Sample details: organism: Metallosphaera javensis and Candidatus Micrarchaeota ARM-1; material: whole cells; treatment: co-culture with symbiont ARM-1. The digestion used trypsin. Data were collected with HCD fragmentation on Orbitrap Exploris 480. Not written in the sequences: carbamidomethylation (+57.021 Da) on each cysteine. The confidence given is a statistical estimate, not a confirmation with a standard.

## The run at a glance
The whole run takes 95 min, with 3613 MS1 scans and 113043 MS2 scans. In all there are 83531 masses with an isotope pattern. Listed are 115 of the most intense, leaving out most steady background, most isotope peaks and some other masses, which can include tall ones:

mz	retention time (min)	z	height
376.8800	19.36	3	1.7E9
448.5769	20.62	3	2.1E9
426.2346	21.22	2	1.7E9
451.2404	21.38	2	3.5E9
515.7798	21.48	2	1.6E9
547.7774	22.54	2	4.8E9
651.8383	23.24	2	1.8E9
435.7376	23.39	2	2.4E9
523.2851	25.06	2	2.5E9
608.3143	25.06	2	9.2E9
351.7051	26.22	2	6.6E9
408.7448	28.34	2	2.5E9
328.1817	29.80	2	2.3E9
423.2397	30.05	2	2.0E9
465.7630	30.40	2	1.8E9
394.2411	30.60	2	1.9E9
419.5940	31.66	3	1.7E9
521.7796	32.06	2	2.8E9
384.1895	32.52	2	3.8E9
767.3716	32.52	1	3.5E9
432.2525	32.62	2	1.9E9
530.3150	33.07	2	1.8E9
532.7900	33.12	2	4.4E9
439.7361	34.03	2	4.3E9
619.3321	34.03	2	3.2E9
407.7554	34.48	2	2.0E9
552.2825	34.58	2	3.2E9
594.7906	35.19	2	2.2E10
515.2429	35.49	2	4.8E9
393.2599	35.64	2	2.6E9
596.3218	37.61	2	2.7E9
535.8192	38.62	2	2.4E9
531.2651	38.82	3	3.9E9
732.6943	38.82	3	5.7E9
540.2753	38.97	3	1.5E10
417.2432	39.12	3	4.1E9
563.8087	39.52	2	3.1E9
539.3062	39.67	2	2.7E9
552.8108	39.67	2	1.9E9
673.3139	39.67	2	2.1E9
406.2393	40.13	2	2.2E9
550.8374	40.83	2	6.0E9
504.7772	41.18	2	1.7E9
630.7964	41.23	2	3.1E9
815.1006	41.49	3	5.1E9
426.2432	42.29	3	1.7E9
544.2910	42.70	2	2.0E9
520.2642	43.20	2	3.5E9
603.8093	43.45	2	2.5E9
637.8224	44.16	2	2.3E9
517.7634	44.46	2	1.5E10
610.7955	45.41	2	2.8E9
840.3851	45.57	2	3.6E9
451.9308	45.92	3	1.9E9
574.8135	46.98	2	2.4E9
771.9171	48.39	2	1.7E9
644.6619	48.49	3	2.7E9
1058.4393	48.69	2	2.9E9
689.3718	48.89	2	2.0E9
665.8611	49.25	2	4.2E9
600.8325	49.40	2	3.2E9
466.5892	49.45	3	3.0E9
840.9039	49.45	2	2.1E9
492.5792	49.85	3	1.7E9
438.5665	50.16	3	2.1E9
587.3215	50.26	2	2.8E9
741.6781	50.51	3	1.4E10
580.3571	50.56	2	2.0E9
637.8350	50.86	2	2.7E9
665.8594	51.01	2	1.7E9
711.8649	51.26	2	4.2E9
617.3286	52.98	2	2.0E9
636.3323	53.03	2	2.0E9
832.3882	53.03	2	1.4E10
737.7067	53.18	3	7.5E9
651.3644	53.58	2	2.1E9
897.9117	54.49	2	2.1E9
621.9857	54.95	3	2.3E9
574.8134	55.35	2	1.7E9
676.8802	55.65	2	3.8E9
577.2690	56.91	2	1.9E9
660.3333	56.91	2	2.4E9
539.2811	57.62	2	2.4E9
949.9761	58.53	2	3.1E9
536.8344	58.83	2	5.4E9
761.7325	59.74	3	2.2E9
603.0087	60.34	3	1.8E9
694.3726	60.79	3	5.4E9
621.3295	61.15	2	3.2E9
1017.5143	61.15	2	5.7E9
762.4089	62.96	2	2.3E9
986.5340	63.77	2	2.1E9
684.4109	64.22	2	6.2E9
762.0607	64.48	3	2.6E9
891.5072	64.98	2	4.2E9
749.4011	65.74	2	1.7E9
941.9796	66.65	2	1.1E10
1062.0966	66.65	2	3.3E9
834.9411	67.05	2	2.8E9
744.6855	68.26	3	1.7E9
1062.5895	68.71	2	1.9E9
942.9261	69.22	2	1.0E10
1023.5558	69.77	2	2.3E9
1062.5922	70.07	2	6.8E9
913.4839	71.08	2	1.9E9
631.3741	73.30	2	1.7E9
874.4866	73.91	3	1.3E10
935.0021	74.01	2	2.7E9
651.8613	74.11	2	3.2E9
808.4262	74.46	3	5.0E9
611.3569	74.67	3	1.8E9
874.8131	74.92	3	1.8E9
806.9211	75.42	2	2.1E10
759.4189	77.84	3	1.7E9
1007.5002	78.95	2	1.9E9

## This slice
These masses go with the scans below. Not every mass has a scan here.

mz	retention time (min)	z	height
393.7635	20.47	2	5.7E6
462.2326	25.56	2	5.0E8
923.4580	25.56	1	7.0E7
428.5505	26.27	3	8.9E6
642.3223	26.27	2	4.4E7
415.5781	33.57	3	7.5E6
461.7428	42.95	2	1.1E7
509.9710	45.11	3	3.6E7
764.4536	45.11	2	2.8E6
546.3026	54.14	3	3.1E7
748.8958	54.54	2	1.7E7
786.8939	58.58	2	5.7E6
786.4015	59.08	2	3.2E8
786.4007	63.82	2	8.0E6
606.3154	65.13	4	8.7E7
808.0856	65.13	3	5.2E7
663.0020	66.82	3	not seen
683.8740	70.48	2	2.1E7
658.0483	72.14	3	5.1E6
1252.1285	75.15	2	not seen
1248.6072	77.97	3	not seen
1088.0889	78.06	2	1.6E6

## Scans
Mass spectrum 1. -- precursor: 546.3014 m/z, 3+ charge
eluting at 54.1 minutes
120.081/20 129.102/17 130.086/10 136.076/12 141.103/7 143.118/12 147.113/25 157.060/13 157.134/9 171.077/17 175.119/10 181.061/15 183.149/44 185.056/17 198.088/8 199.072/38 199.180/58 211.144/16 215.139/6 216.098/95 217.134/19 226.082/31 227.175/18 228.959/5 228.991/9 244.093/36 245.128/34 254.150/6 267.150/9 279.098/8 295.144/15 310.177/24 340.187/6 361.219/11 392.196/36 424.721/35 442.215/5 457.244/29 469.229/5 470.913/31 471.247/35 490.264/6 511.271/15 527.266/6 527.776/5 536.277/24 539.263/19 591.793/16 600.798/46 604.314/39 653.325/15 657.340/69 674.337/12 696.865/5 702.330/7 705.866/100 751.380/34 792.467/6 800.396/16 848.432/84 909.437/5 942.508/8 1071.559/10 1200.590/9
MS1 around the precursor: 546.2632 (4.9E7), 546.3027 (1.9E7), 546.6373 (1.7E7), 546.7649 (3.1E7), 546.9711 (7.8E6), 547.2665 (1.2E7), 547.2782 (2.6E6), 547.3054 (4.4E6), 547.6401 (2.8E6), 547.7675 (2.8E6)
Labelled peaks:
- y1, 175.119
- y3, 361.219
- y4, 490.264
- y5, 653.325
- y6, 800.396
- y7, 942.508
- y8^2+, 536.277
- y9, 1200.590
- y9^2+, 600.798
- y10^2+, 657.340
- y11^2+, 705.866
- y11^3+, 470.913
- b2, 227.175
- y2-17, 245.128
- y8-18^2+, 527.266
- y9-18^2+, 591.793
- y11-18^2+, 696.865
- a2, 199.180
- int PLE, 340.187
- int PLEE, 469.229
- F immonium, 120.081
- Y immonium, 136.076
- y11^3+ isotope, 471.247
Peptide: LLPLEEK[Methyl]FYEVSR
Certainty: 0.85

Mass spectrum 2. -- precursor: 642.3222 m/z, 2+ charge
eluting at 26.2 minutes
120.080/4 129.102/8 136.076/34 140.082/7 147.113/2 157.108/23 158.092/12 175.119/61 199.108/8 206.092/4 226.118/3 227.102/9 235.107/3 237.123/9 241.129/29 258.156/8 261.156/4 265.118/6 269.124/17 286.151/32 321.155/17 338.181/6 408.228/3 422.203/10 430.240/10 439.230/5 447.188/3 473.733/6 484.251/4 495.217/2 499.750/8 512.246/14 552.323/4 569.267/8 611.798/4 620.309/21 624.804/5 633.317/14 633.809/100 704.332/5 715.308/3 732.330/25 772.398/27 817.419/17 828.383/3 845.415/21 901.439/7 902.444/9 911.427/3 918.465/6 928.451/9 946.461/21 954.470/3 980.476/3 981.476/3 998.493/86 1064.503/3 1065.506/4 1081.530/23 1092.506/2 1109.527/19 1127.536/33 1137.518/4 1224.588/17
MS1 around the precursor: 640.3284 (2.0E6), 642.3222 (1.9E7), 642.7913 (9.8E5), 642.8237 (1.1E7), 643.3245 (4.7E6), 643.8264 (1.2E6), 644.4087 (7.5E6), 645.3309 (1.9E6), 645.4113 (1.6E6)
Labelled peaks:
- y1, 175.119
- y2, 338.181
- y3, 439.230
- y6, 772.398
- y7, 901.439
- y8, 998.493
- y8^2+, 499.750
- y9, 1127.536
- b2, 286.151
- b4, 512.246
- b5, 569.267
- b6, 732.330
- b7, 845.415
- b8, 946.461
- b8^2+, 473.733
- b9, 1109.527
- y1-18, 157.108
- y1-17, 158.092
- y2-17, 321.155
- y3-17, 422.203
- y8-18, 980.476
- y8-17, 981.476
- b2-17, 269.124
- b4-17, 495.217
- b6-17, 715.308
- b7-17, 828.383
- b8-18, 928.451
- b9-17, 1092.506
- a2, 258.156
- a4, 484.251
- a6, 704.332
- a7, 817.419
- a8, 918.465
- a9, 1081.530
- precursor-18^2+, 633.317
- precursor-17^2+, 633.809
- int EP-28, 199.108
- int EP, 227.102
- int TY-28, 237.123
- int TY, 265.118
- int PEGY, 447.188
- Y immonium, 136.076
Peptide: REPEGYITYR
Certainty: 0.99

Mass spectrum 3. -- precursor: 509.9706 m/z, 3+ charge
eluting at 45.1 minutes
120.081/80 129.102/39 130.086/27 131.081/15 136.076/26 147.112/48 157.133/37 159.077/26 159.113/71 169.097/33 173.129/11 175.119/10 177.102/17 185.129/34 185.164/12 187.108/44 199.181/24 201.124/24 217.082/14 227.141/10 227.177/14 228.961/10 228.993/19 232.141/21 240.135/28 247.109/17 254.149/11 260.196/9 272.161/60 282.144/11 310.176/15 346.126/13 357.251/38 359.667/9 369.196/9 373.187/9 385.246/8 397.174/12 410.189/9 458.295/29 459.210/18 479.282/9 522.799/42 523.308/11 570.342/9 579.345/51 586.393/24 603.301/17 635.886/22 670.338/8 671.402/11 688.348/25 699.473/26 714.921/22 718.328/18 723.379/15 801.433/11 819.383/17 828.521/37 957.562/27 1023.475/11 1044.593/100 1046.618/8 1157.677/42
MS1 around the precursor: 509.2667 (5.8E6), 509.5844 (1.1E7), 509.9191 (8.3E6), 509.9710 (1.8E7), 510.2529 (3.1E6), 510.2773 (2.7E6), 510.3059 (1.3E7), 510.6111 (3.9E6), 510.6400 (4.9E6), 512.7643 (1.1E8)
Labelled peaks:
- y1, 147.112
- y2, 260.196
- y3, 357.251
- y4, 458.295
- y5, 586.393
- y6, 699.473
- y7, 828.521
- y8, 957.562
- y8^2+, 479.282
- y9, 1044.593
- y9^2+, 522.799
- y10, 1157.677
- y10^2+, 579.345
- y11^2+, 635.886
- y12^2+, 671.402
- y13^2+, 714.921
- b2, 187.108
- y1-18, 129.102
- y1-17, 130.086
- y10-18^2+, 570.342
- b2-18, 169.097
- b3-18, 240.135
- a2, 159.113
- int SA-28, 131.081
- int AL-28, 157.133
- int SA, 159.077
- int LS-28, 173.129
- int AL, 185.129
- int LL-28, 199.181
- int LS, 201.124
- int SE, 217.082
- int LL, 227.177
- int SAL-18, 254.149
- int SAL, 272.161
- int SEE, 346.126
- int SALL, 385.246
- int LSEE, 459.210
Peptide: VSALLSEELKTPIK
Certainty: 0.99

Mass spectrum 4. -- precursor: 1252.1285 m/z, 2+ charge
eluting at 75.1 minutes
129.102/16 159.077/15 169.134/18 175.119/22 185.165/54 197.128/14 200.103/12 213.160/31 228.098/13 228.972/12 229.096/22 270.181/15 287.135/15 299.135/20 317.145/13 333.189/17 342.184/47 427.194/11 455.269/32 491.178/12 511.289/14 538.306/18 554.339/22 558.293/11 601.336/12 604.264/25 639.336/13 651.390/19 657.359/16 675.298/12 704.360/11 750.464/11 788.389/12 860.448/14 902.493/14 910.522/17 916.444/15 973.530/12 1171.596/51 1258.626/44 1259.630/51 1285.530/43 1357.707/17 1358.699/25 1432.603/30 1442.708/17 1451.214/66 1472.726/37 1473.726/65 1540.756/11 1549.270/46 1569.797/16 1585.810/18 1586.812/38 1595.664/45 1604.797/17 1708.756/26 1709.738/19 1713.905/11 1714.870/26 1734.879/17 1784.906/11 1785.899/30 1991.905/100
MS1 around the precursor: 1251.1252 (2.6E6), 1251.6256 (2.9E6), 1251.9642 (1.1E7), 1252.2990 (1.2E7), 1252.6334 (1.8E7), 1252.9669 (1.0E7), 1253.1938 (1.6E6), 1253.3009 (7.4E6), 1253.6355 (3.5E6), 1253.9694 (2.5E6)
Labelled peaks:
- y1, 175.119
- y3, 333.189
- y6, 704.360
- y8, 902.493
- y11, 1171.596
- y12, 1258.626
- y13, 1357.707
- y14, 1472.726
- y15, 1585.810
- y17, 1784.906
- b5, 604.264
- b7, 788.389
- b8, 916.444
- y5-17, 558.293
- y12 isotope, 1259.630
- y13 isotope, 1358.699
- y14 isotope, 1473.726
- y15 isotope, 1586.812
- y17 isotope, 1785.899
Peptide: IDVEM[Oxidation]LAQIDVSPGDVVEIEGTR with an M+2 precursor
Certainty: 0.99

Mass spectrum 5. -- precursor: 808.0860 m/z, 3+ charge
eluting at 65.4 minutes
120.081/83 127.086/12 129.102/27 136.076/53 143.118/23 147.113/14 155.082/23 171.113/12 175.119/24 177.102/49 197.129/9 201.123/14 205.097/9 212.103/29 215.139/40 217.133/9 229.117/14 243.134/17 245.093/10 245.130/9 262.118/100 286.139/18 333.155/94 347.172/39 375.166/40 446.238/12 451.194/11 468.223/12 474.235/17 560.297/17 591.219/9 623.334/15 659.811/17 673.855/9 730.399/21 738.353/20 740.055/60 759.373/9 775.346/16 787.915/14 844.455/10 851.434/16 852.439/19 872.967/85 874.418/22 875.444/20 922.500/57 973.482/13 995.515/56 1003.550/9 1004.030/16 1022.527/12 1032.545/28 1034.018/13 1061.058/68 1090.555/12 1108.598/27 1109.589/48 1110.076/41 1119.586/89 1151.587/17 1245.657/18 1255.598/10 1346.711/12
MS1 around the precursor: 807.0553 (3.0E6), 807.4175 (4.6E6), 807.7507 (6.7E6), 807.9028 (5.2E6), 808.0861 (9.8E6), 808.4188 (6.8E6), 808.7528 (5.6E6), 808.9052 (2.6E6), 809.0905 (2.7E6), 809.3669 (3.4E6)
Labelled peaks:
- y1, 175.119
- y8, 995.515
- y9, 1108.598
- y10, 1245.657
- y10^2+, 623.334
- y11, 1346.711
- y11^2+, 673.855
- y12^2+, 730.399
- y13^2+, 787.915
- y14^2+, 844.455
- y15^2+, 872.967
- y16^2+, 922.500
- y17^2+, 1004.030
- y18^2+, 1032.545
- y19^2+, 1061.058
- y20^2+, 1109.589
- y20^3+, 740.055
- b2, 205.097
- a2, 177.102
- int PG-28, 127.086
- int GL-28, 143.118
- int PG, 155.082
- int GL, 171.113
- int LT-18, 197.129
- int LD-28, 201.123
- int PGG, 212.103
- int LT, 215.139
- int FP-28, 217.133
- int LD, 229.117
- int FP, 245.130
- int GLD, 286.139
- int PGGY, 375.166
- int PGGYV, 474.235
- F immonium, 120.081
- Y immonium, 136.076
Peptide: GFPGGYVGLDLTHLGESYIK[Methyl]ER
Certainty: 0.50
Other possibilities: GFPGGYVGLDLTHLGESYIKE[Methyl]R (prob. 0.15); GFPGGYVGLDLTHLGE[Methyl]SYIKER (prob. 0.15)
The doubt is over which residue is modified.

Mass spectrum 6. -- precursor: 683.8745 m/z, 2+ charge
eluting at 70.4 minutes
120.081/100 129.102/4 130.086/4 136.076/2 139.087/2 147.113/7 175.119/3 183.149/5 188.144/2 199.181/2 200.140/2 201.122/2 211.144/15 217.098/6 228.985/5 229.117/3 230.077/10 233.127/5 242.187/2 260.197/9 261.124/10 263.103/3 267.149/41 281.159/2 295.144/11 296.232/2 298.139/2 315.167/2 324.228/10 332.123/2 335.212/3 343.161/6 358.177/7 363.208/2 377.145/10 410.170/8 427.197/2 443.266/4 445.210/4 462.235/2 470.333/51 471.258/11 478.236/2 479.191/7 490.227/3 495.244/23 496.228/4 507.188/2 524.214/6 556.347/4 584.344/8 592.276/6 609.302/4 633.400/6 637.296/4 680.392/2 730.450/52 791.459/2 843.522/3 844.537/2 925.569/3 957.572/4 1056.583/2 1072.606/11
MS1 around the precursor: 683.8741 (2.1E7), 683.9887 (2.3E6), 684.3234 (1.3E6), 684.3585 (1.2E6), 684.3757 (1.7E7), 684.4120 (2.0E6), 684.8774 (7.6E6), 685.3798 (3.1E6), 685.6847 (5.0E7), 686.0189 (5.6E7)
Labelled peaks:
- y1, 147.113
- y2, 260.197
- y4, 470.333
- y5, 633.400
- y6, 730.450
- y8, 957.572
- y9, 1072.606
- b2, 295.144
- b3, 410.170
- b4, 524.214
- b5, 637.296
- y1-18, 129.102
- y1-17, 130.086
- y2-18, 242.187
- b4-17, 507.188
- a2, 267.149
- a5, 609.302
- int IP-28, 183.149
- int IP, 211.144
- int DN, 230.077
- int PY-28, 233.127
- int PY, 261.124
- int FD, 263.103
- int PLI, 324.228
- int DNI, 343.161
- int PYP, 358.177
- int FDN, 377.145
- int IPYP, 471.258
- int FDNI, 490.227
- int PYPLI, 584.344
- F immonium, 120.081
- Y immonium, 136.076
Peptide: FFDNIPYPLIK
Certainty: 0.99

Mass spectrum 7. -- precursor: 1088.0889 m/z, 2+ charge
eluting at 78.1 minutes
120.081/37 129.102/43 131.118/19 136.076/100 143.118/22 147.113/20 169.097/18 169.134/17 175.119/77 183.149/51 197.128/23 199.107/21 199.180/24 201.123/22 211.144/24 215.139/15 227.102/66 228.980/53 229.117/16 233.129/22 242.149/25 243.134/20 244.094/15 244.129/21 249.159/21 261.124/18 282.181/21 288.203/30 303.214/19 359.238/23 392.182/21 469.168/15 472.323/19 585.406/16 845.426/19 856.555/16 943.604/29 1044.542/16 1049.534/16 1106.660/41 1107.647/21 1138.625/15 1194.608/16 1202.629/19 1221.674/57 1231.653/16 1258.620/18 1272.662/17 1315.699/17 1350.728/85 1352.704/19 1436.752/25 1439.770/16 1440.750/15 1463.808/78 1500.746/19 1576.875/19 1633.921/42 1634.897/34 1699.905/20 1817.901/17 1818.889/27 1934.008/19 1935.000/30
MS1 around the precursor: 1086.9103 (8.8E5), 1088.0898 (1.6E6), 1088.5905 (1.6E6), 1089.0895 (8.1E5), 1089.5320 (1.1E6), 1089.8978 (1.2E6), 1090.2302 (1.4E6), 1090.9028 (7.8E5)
Labelled peaks:
- y1, 175.119
- y2, 288.203
- y3, 359.238
- y4, 472.323
- y5, 585.406
- y8, 856.555
- y9, 943.604
- y10, 1106.660
- y11, 1221.674
- y12, 1350.728
- y13, 1463.808
- y14, 1576.875
- y15, 1633.921
- y19, 1934.008
- b2, 242.149
- int GGE, 244.094
- Y immonium, 136.076
- y19 isotope, 1935.000
Peptide: LQGGGEGLLEDYSSALLLALR
Certainty: 0.99

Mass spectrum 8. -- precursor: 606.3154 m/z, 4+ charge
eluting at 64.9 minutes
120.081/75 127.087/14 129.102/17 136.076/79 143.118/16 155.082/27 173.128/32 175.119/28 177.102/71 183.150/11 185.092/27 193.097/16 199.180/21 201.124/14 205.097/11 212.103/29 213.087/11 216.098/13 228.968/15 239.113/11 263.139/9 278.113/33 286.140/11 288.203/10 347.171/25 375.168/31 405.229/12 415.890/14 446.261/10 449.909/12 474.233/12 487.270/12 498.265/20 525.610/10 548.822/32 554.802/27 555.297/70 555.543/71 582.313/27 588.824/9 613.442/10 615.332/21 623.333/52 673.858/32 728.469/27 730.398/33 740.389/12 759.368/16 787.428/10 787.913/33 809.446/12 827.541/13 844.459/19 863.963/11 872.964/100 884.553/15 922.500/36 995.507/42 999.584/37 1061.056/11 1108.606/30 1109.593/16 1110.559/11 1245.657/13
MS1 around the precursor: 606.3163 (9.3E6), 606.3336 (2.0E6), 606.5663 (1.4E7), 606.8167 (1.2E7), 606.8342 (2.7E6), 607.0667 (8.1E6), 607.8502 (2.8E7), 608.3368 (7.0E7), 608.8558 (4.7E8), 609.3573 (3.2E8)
Labelled peaks:
- y1, 175.119
- y6, 809.446
- y6^2+, 405.229
- y8, 995.507
- y8^2+, 498.265
- y9, 1108.606
- y9^2+, 554.802
- y10, 1245.657
- y10^2+, 623.333
- y10^3+, 415.890
- y11^2+, 673.858
- y12^2+, 730.398
- y12^3+, 487.270
- y13^2+, 787.913
- y13^3+, 525.610
- y14^2+, 844.459
- y15^2+, 872.964
- y15^3+, 582.313
- y16^2+, 922.500
- y16^3+, 615.332
- y19^2+, 1061.056
- y20^4+, 555.297
- b2, 205.097
- y15-18^2+, 863.963
- a2, 177.102
- int PG-28, 127.087
- int PG, 155.082
- int PGG, 212.103
- int TH, 239.113
- int YV, 263.139
- int GGY, 278.113
- int GLD, 286.140
- int PGGY, 375.168
- int PGGYV, 474.233
- F immonium, 120.081
- Y immonium, 136.076
- y20^4+ isotope, 555.543
Peptide: GFPGGYVGLDLTHLGESYIK[Methyl]ER
Certainty: 0.65
Other possibilities: GFPGGYVGLDLTHLGESYIKE[Methyl]R (prob. 0.20)
The doubt is over which residue is modified.

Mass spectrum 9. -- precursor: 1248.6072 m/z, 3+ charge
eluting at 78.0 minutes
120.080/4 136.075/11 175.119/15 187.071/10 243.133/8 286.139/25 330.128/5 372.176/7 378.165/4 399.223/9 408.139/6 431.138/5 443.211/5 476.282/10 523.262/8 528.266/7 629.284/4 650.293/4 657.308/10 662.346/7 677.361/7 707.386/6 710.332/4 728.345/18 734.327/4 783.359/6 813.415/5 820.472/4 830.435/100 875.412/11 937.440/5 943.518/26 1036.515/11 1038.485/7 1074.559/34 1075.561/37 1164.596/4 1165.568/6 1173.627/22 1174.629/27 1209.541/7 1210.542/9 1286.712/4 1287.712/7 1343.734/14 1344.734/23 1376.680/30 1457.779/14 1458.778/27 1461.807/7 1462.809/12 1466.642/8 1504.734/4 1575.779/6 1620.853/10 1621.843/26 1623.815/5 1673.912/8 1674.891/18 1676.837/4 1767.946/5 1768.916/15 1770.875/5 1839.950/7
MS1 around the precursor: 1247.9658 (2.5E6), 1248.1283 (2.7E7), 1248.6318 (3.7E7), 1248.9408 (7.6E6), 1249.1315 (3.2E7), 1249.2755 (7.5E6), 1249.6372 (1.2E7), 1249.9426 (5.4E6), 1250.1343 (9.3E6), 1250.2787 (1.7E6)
Labelled peaks:
- y1, 175.119
- y4, 523.262
- y6, 707.386
- y7, 820.472
- y10, 1164.596
- y12, 1376.680
- y13, 1504.734
- y14, 1575.779
- b5, 650.293
- b8, 937.440
- b9, 1036.515
- b10, 1165.568
- b13, 1466.642
- F immonium, 120.080
- Y immonium, 136.075
Peptide: FPQNYSSLVEDADVLYVDIAQPDQTDIAIYNAR
Certainty: 0.90

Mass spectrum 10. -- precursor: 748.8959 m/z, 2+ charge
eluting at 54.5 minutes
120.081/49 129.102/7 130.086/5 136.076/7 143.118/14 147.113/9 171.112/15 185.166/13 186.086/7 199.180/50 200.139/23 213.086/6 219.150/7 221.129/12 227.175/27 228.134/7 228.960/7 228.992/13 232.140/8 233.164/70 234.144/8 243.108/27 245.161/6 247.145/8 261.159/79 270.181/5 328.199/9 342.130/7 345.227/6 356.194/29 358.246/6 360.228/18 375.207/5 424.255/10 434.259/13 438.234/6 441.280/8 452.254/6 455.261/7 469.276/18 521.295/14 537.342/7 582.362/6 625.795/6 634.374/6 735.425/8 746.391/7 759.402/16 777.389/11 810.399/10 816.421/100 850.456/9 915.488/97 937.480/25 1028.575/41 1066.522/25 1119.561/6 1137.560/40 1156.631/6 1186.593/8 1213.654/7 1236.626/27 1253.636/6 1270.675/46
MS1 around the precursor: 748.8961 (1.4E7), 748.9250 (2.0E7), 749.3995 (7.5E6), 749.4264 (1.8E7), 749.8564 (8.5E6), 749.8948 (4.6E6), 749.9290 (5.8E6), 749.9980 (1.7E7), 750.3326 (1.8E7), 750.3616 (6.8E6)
Labelled peaks:
- y1, 147.113
- y2, 234.144
- y4, 434.259
- y5, 521.295
- y6, 634.374
- y7, 735.425
- y8, 850.456
- y9, 937.480
- y10, 1066.522
- y11, 1137.560
- y12, 1236.626
- b2, 261.159
- b3, 360.228
- y1-18, 129.102
- y1-17, 130.086
- y11-18, 1119.561
- a2, 233.164
- F immonium, 120.081
Peptide: LFVAESDTLSSLSK
Certainty: 0.99
Probably mixed in: ILGGQIVGGEEVLGR (2+), giving b2 227.175, y2 232.140, b5 469.276, b6 582.362, y7 759.402, y8 816.421, y9 915.488, y10 1028.575, y11 1156.631, y12 1213.654, y13 1270.675

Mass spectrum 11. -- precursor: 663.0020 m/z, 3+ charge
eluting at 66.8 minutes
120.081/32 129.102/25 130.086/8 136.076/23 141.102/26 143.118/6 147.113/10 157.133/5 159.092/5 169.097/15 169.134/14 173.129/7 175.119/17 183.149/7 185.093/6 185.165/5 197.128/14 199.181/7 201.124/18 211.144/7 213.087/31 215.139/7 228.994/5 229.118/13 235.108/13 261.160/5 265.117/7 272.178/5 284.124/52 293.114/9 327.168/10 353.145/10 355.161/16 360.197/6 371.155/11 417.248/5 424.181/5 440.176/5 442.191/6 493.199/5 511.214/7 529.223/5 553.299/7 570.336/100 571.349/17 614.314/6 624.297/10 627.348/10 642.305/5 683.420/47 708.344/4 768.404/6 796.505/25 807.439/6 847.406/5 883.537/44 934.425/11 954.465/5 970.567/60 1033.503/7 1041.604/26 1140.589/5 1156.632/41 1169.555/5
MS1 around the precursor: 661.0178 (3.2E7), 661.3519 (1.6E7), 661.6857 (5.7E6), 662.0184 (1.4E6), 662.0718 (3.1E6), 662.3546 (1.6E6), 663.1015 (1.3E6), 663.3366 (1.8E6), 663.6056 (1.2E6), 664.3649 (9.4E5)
Labelled peaks:
- y1, 175.119
- y3, 417.248
- y6, 768.404
- y8, 954.465
- y10, 1169.555
- y12^2+, 708.344
- y5-17, 614.314
- a2, 235.108
- F immonium, 120.081
Peptide: DFPVIFVNTGEHVDELR
Certainty: 0.90

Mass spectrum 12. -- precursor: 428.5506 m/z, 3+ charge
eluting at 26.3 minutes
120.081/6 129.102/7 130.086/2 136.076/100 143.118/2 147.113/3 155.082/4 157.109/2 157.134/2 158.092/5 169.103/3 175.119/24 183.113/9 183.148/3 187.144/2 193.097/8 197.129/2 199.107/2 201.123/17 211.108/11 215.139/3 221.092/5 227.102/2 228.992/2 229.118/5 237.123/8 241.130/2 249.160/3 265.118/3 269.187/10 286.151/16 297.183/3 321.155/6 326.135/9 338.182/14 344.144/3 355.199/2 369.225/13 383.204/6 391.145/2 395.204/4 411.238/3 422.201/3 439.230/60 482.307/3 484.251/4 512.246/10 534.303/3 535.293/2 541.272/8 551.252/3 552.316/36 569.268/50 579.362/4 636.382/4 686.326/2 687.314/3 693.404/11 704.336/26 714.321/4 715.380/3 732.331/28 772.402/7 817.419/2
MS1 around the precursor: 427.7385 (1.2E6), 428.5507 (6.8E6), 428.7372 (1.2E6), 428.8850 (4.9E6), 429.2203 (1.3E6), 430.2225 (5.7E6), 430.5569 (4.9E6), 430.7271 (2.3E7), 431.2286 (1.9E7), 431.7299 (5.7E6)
The same neutral mass as scan 2, in a different charge state and at about the same time. Recurring here: that scan's b2, b4, b5, b6, y1, y2, y3 and y6.
Labelled peaks:
- y1, 175.119
- y2, 338.182
- y3, 439.230
- y4, 552.316
- y5, 715.380
- y6, 772.402
- b2, 286.151
- b3, 383.204
- b4, 512.246
- b5, 569.268
- b6, 732.331
- y1-18, 157.109
- y1-17, 158.092
- y2-17, 321.155
- y3-17, 422.201
- y4-18, 534.303
- y4-17, 535.293
- b6-18, 714.321
- a4, 484.251
- a5, 541.272
- a6, 704.336
- int IT-28, 187.144
- int GY-28, 193.097
- int IT-18, 197.129
- int EP-28, 199.107
- int IT, 215.139
- int GY, 221.092
- int EP, 227.102
- int TY-28, 237.123
- int TY, 265.118
- Y immonium, 136.076
Peptide: REPEGYITYR
Certainty: 0.99

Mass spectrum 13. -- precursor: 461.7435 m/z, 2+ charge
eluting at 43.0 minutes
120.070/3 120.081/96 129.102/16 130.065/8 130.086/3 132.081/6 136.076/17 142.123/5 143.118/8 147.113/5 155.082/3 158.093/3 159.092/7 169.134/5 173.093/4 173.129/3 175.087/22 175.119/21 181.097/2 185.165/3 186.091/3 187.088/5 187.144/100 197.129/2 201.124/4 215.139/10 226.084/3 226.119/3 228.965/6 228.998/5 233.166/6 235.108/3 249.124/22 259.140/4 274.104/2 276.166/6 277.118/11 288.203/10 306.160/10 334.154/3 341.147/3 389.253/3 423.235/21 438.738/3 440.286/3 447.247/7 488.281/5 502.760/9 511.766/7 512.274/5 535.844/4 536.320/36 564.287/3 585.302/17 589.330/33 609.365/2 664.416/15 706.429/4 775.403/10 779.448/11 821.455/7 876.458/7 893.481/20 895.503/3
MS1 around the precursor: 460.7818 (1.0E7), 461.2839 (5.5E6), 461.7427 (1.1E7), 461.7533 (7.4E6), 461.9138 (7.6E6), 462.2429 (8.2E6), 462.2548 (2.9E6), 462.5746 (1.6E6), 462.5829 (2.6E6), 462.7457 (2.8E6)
Labelled peaks:
- y1, 175.119
- y2, 288.203
- y4, 488.281
- y5, 589.330
- y6, 775.403
- b2, 334.154
- y1-17, 158.093
- a2, 306.160
- F immonium, 120.081
- W immonium, 159.092
Peptide: FWTAELR
Certainty: 0.98

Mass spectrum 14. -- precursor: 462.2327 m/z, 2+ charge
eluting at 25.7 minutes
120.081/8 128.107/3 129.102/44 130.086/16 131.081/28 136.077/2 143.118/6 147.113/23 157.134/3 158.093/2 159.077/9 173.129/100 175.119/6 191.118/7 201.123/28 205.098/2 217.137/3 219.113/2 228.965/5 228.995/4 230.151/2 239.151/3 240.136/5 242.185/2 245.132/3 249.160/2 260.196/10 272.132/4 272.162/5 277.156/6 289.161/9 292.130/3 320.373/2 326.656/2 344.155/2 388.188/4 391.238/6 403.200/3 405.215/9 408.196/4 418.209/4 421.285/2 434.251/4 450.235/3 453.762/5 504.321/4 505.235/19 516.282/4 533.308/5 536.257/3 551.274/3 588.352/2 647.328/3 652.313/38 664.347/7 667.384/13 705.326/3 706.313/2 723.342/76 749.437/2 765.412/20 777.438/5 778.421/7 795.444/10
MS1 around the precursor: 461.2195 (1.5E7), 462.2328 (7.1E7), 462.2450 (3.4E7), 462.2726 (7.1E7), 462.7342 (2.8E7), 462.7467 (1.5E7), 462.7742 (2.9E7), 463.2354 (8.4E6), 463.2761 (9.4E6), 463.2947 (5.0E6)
Labelled peaks:
- y1, 175.119
- y2, 289.161
- y3, 418.209
- y4, 505.235
- y5, 652.313
- y5^2+, 326.656
- y6, 723.342
- b2, 201.123
- b3, 272.162
- y1-17, 158.093
- y2-17, 272.132
- y6-18, 705.326
- y6-17, 706.313
- a2, 173.129
- int AF-28, 191.118
- int AF, 219.113
- F immonium, 120.081
Peptide: SIAFSENR
Certainty: 0.95

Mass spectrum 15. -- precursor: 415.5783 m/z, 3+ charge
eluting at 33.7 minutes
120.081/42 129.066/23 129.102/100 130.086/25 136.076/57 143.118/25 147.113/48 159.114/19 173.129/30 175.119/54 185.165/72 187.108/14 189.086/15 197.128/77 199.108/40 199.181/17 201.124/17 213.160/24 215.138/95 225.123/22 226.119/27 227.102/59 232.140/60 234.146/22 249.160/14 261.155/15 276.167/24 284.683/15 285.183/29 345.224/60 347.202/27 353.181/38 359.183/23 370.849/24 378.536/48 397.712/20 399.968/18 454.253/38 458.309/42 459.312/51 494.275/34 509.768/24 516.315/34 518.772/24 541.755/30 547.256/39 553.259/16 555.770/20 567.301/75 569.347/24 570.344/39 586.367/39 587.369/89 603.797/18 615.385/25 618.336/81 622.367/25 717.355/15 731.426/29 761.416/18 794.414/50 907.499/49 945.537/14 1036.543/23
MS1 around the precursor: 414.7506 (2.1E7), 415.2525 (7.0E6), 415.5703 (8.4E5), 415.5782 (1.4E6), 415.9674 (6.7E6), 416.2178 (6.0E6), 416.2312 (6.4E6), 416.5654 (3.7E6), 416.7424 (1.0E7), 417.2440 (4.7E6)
Labelled peaks:
- y1, 175.119
- y6, 761.416
- y8, 945.537
- b2, 201.124
- a2, 173.129
Peptide: ISVALDKETLR
Certainty: 0.90
Probably mixed in: IPEIGDKFATR (3+), giving y2 276.167, y3 347.202, y4 494.275, y5 622.367, y7 794.414, y8 907.499, y9 1036.543

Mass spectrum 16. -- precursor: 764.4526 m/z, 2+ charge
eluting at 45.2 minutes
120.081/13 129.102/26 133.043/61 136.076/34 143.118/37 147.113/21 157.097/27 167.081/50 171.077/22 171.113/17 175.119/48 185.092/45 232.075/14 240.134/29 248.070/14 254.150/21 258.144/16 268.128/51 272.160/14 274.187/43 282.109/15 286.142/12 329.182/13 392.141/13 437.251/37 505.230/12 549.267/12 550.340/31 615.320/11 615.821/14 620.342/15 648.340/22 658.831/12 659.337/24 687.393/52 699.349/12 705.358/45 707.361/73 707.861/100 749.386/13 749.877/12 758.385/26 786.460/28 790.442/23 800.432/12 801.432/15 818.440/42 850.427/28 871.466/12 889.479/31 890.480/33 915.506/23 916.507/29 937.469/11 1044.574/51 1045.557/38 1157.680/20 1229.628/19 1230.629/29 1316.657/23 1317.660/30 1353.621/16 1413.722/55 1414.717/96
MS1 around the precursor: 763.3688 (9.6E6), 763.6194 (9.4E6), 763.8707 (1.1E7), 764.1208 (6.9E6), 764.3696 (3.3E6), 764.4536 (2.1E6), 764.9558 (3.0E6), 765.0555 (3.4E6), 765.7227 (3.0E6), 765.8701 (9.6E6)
Same neutral mass as scan 3, in a different charge state and at about the same time. Shared peaks include scan 3's y1, y9 and y10.
Labelled peaks:
- y1, 147.113
- y9, 1044.574
- y10, 1157.680
- b3, 258.144
- y1-18, 129.102
- b3-18, 240.134
Peptide: VSALLSEELKTPIK
Certainty: 0.90

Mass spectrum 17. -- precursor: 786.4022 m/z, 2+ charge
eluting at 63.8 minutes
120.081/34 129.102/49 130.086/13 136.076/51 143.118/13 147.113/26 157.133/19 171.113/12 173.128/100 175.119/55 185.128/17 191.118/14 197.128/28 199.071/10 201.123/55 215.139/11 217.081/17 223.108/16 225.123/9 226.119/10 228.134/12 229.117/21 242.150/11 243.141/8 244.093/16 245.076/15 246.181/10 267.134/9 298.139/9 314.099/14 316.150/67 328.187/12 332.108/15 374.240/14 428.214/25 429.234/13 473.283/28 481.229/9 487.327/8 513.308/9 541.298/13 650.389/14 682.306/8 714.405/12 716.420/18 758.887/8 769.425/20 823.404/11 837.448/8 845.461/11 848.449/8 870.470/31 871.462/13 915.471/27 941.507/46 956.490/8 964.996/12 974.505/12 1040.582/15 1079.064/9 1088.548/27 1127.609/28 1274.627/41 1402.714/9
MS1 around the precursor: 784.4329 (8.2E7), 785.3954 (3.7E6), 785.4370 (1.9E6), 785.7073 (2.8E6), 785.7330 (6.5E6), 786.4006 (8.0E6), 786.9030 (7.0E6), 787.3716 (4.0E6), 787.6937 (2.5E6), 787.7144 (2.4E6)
Labelled peaks:
- y1, 147.113
- y3, 374.240
- y4, 487.327
- y5, 650.389
- y7, 870.470
- y8, 941.507
- y9, 1040.582
- y10, 1127.609
- b2, 201.123
- b3, 316.150
- y1-18, 129.102
- y1-17, 130.086
- b3-18, 298.139
- a2, 173.128
- int VAG, 228.134
- int SDE-18, 314.099
- int SDE, 332.108
- Y immonium, 136.076
Peptide: LSDESVAGYYLNLK
Certainty: 0.99

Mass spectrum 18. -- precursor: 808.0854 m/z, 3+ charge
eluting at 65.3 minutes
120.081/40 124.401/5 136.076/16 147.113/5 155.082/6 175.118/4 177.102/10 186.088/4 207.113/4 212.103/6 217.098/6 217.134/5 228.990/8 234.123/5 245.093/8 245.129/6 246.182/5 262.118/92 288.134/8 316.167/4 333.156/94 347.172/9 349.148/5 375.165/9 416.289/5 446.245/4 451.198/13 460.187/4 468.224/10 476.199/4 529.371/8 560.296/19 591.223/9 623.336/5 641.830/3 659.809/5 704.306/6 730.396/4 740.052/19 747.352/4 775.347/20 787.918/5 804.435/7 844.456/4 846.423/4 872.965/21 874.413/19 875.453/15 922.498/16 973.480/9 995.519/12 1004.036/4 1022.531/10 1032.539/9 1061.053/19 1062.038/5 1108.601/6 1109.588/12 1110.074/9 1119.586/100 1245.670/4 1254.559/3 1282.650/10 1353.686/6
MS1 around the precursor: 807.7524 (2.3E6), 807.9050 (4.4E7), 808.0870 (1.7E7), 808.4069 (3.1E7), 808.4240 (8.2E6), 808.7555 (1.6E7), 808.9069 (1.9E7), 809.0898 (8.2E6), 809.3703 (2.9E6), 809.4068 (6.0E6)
Labelled peaks:
- y1, 175.118
- y8, 995.519
- y9, 1108.601
- y10, 1245.670
- y10^2+, 623.336
- y12^2+, 730.396
- y13^2+, 787.918
- y14^2+, 844.456
- y15^2+, 872.965
- y16^2+, 922.498
- y17^2+, 1004.036
- y18^2+, 1032.539
- y19^2+, 1061.053
- y20^2+, 1109.588
- y20^3+, 740.052
- a2, 177.102
- int PGG, 212.103
- int PGGY, 375.165
- F immonium, 120.081
- Y immonium, 136.076
Peptide: GFPGGYVGLDLTHLGESYIK[Methyl]ER
Certainty: 0.55
Other possibilities: GFPGGYVGLDLTHLGE[Methyl]SYIKER (prob. 0.15); GFPGGYVGLDLTHLGESYIKE[Methyl]R (prob. 0.15)
The doubt is over which residue is modified.

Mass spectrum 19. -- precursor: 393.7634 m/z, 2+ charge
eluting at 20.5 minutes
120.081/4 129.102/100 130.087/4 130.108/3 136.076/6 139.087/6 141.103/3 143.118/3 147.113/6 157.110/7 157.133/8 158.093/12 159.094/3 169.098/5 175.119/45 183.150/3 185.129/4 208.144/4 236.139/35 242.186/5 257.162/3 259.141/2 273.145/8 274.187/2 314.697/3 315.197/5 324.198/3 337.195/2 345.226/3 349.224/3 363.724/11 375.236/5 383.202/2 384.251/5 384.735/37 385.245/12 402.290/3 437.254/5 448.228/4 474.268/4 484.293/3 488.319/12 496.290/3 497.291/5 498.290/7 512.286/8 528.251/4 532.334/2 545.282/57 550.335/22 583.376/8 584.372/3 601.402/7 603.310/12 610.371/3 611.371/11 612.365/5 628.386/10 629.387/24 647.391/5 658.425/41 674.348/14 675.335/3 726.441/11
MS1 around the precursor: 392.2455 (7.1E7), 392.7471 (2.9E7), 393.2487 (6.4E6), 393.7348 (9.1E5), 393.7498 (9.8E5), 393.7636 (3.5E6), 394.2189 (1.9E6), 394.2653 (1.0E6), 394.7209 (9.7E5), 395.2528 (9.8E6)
Labelled peaks:
- y1, 175.119
- y3, 375.236
- y4, 488.319
- y5, 601.402
- y6, 658.425
- y1-18, 157.110
- y1-17, 158.093
- y2-17, 259.141
- y5-17, 584.372
- b2-17, 169.098
Peptide: KGILVTR
Certainty: 0.98

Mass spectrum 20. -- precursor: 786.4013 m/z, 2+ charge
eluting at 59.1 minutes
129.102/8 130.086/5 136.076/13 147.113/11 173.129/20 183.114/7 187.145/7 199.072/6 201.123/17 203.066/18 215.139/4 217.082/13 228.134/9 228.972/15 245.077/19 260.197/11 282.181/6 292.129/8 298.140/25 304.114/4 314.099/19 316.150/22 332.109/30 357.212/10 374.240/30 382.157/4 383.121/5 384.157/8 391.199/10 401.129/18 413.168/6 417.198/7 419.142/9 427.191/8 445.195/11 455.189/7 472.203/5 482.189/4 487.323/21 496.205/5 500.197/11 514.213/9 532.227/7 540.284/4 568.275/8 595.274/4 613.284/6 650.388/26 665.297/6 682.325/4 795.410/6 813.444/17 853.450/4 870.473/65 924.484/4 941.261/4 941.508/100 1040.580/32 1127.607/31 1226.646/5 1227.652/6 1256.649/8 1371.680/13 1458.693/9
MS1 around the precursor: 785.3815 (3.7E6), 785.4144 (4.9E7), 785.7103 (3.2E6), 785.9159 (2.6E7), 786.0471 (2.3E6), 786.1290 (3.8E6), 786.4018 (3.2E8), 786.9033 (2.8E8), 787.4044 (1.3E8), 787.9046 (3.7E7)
The same precursor as scan 17, but 5 min earlier. Shared peaks include scan 17's y1, y3, y4, y5, y7, y8, y9 and y10.
Labelled peaks:
- y1, 147.113
- y2, 260.197
- y3, 374.240
- y4, 487.323
- y5, 650.388
- y6, 813.444
- y7, 870.473
- y8, 941.508
- y9, 1040.580
- y10, 1127.607
- y11, 1256.649
- y12, 1371.680
- b2, 201.123
- b3, 316.150
- b4, 445.195
- b5, 532.227
- y1-18, 129.102
- y1-17, 130.086
- y3-17, 357.212
- y7-17, 853.450
- y8-17, 924.484
- b2-18, 183.114
- b3-18, 298.140
- b5-18, 514.213
- b6-18, 613.284
- a2, 173.129
- a4, 417.198
- int ES-18, 199.072
- int SD, 203.066
- int ES, 217.082
- int LN, 228.134
- int DE, 245.077
- int AGY, 292.129
- int SDE-18, 314.099
- int SDE, 332.109
- int GYY, 384.157
- int YLN, 391.199
- int SDES, 419.142
- int AGYY, 455.189
- Y immonium, 136.076
Peptide: LSDESVAGYYLNLK
Certainty: 0.99

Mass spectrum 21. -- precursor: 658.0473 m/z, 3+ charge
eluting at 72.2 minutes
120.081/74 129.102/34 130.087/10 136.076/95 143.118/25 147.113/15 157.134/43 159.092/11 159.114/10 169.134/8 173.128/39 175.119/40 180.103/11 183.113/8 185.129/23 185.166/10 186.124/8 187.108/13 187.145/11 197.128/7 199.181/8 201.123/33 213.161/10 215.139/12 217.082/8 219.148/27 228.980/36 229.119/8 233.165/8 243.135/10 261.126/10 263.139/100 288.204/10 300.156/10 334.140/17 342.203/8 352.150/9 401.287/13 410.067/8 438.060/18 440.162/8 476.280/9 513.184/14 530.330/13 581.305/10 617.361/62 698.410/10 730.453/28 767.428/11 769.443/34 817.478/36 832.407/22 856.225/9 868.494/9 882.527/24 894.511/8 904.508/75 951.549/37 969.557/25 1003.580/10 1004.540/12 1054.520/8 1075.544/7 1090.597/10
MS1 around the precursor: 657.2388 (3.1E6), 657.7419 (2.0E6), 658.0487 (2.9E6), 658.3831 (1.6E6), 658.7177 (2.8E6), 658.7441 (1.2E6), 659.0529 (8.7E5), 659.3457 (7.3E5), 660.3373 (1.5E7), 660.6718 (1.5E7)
Labelled peaks:
- y1, 175.119
- y2, 288.204
- y3, 401.287
- y4, 530.330
- y5, 617.361
- y6, 730.453
- y7, 817.478
- y8, 904.508
- y9, 1003.580
- y10, 1090.597
- y16^2+, 894.511
- b2, 185.129
- b7, 769.443
- b8, 882.527
- b9, 969.557
- b9-18, 951.549
- b9-18^2+, 476.280
- a2, 157.134
Peptide: ALAEK[Methyl]LELSVSSLSEIIR
Certainty: 0.55
Other possibilities: ALAE[Methyl]KLELSVSSLSEIIR (prob. 0.15); ALAEKLE[Methyl]LSVSSLSEIIR (prob. 0.15)
The doubt is over which residue is modified.

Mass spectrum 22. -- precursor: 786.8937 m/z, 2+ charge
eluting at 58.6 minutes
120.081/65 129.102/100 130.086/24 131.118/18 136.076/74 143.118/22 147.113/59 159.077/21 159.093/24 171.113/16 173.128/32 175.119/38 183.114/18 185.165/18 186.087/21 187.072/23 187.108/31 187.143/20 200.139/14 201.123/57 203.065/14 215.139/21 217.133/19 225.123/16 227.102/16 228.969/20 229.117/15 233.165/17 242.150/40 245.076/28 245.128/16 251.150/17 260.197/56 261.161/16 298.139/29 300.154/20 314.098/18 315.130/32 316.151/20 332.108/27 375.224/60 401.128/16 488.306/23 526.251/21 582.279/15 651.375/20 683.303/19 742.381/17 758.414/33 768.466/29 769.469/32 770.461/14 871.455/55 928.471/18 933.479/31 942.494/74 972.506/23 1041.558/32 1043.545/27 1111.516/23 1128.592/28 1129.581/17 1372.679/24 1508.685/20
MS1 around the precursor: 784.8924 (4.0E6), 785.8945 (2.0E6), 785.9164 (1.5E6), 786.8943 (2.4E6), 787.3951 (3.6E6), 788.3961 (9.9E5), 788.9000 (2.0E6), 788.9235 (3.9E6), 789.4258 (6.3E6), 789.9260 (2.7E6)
Against scan 17, this peptide measures about 0.98 Da heavier. Shared peaks include that scan's b2, b3 and y1. Moved by the same mass: scan 17's y3 to 375.224, y4 to 488.306, y5 to 651.375, y7 to 871.455, y8 to 942.494.
Labelled peaks:
- y1, 147.113
- y2, 260.197
- y3, 375.224
- y4, 488.306
- y5, 651.375
- y7, 871.455
- y8, 942.494
- y9, 1041.558
- y10, 1128.592
- b2, 201.123
- b3, 316.151
- y1-18, 129.102
- y1-17, 130.086
- b2-18, 183.114
- b3-18, 298.139
- a2, 173.128
- int SDE-18, 314.098
- int SDE, 332.108
- Y immonium, 136.076
Peptide: LSDESVAGYYLN[Deamidated]LK
Certainty: 0.99

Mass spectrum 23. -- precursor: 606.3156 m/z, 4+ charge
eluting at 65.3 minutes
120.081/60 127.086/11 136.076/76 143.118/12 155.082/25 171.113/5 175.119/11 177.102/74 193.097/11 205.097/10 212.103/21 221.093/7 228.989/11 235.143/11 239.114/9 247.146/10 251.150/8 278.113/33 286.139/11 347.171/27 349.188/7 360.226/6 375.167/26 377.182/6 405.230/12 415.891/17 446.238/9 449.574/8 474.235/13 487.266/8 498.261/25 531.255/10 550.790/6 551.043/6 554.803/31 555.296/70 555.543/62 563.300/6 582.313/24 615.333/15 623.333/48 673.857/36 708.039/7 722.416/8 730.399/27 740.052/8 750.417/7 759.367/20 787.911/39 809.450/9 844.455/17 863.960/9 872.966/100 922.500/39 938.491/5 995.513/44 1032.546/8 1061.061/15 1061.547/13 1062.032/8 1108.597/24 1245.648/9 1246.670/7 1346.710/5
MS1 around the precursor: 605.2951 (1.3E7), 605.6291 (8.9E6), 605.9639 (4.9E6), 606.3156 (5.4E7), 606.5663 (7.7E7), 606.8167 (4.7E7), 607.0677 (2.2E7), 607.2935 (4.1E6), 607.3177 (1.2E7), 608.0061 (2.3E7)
Labelled peaks:
- y1, 175.119
- y5, 722.416
- y6, 809.450
- y6^2+, 405.230
- y7, 938.491
- y8, 995.513
- y8^2+, 498.261
- y9, 1108.597
- y9^2+, 554.803
- y10, 1245.648
- y10^2+, 623.333
- y10^3+, 415.891
- y11, 1346.710
- y11^2+, 673.857
- y11^3+, 449.574
- y12^2+, 730.399
- y12^3+, 487.266
- y13^2+, 787.911
- y14^2+, 844.455
- y14^3+, 563.300
- y15^2+, 872.966
- y15^3+, 582.313
- y16^2+, 922.500
- y16^3+, 615.333
- y18^2+, 1032.546
- y19^2+, 1061.061
- y20^3+, 740.052
- y20^4+, 555.296
- b2, 205.097
- y15-18^2+, 863.960
- a2, 177.102
- int PG-28, 127.086
- int GL-28, 143.118
- int PG, 155.082
- int GL, 171.113
- int GY-28, 193.097
- int PGG, 212.103
- int GY, 221.093
- int TH, 239.114
- int HL, 251.150
- int GGY, 278.113
- int GLD, 286.139
- int PGGY, 375.167
- int GGYV, 377.182
- int PGGYV, 474.235
- int PGGYVG, 531.255
- F immonium, 120.081
- Y immonium, 136.076
- y20^4+ isotope, 555.543
Peptide: GFPGGYVGLDLTHLGESYIK[Methyl]ER
Certainty: 0.65
Other possibilities: GFPGGYVGLDLTHLGESYIKE[Methyl]R (prob. 0.20)
The doubt is over which residue is modified.

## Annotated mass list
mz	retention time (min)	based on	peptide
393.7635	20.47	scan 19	KGILVTR
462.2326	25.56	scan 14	SIAFSENR
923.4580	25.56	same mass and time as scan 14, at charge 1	SIAFSENR
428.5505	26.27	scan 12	REPEGYITYR
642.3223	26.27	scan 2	REPEGYITYR
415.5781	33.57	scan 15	ISVALDKETLR
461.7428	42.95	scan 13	FWTAELR
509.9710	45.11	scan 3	VSALLSEELKTPIK
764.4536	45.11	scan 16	VSALLSEELKTPIK
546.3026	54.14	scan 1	LLPLEEK[Methyl]FYEVSR
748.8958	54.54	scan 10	LFVAESDTLSSLSK
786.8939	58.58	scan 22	LSDESVAGYYLN[Deamidated]LK
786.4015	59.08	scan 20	LSDESVAGYYLNLK
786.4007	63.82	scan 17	LSDESVAGYYLNLK
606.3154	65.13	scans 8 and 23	GFPGGYVGLDLTHLGESYIK[Methyl]ER (site uncertain)
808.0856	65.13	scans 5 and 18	GFPGGYVGLDLTHLGESYIK[Methyl]ER (site uncertain)
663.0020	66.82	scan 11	DFPVIFVNTGEHVDELR
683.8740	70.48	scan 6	FFDNIPYPLIK
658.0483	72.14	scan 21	ALAEK[Methyl]LELSVSSLSEIIR (site uncertain)
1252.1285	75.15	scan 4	IDVEM[Oxidation]LAQIDVSPGDVVEIEGTR with an M+2 precursor
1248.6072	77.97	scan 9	FPQNYSSLVEDADVLYVDIAQPDQTDIAIYNAR
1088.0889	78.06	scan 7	LQGGGEGLLEDYSSALLLALR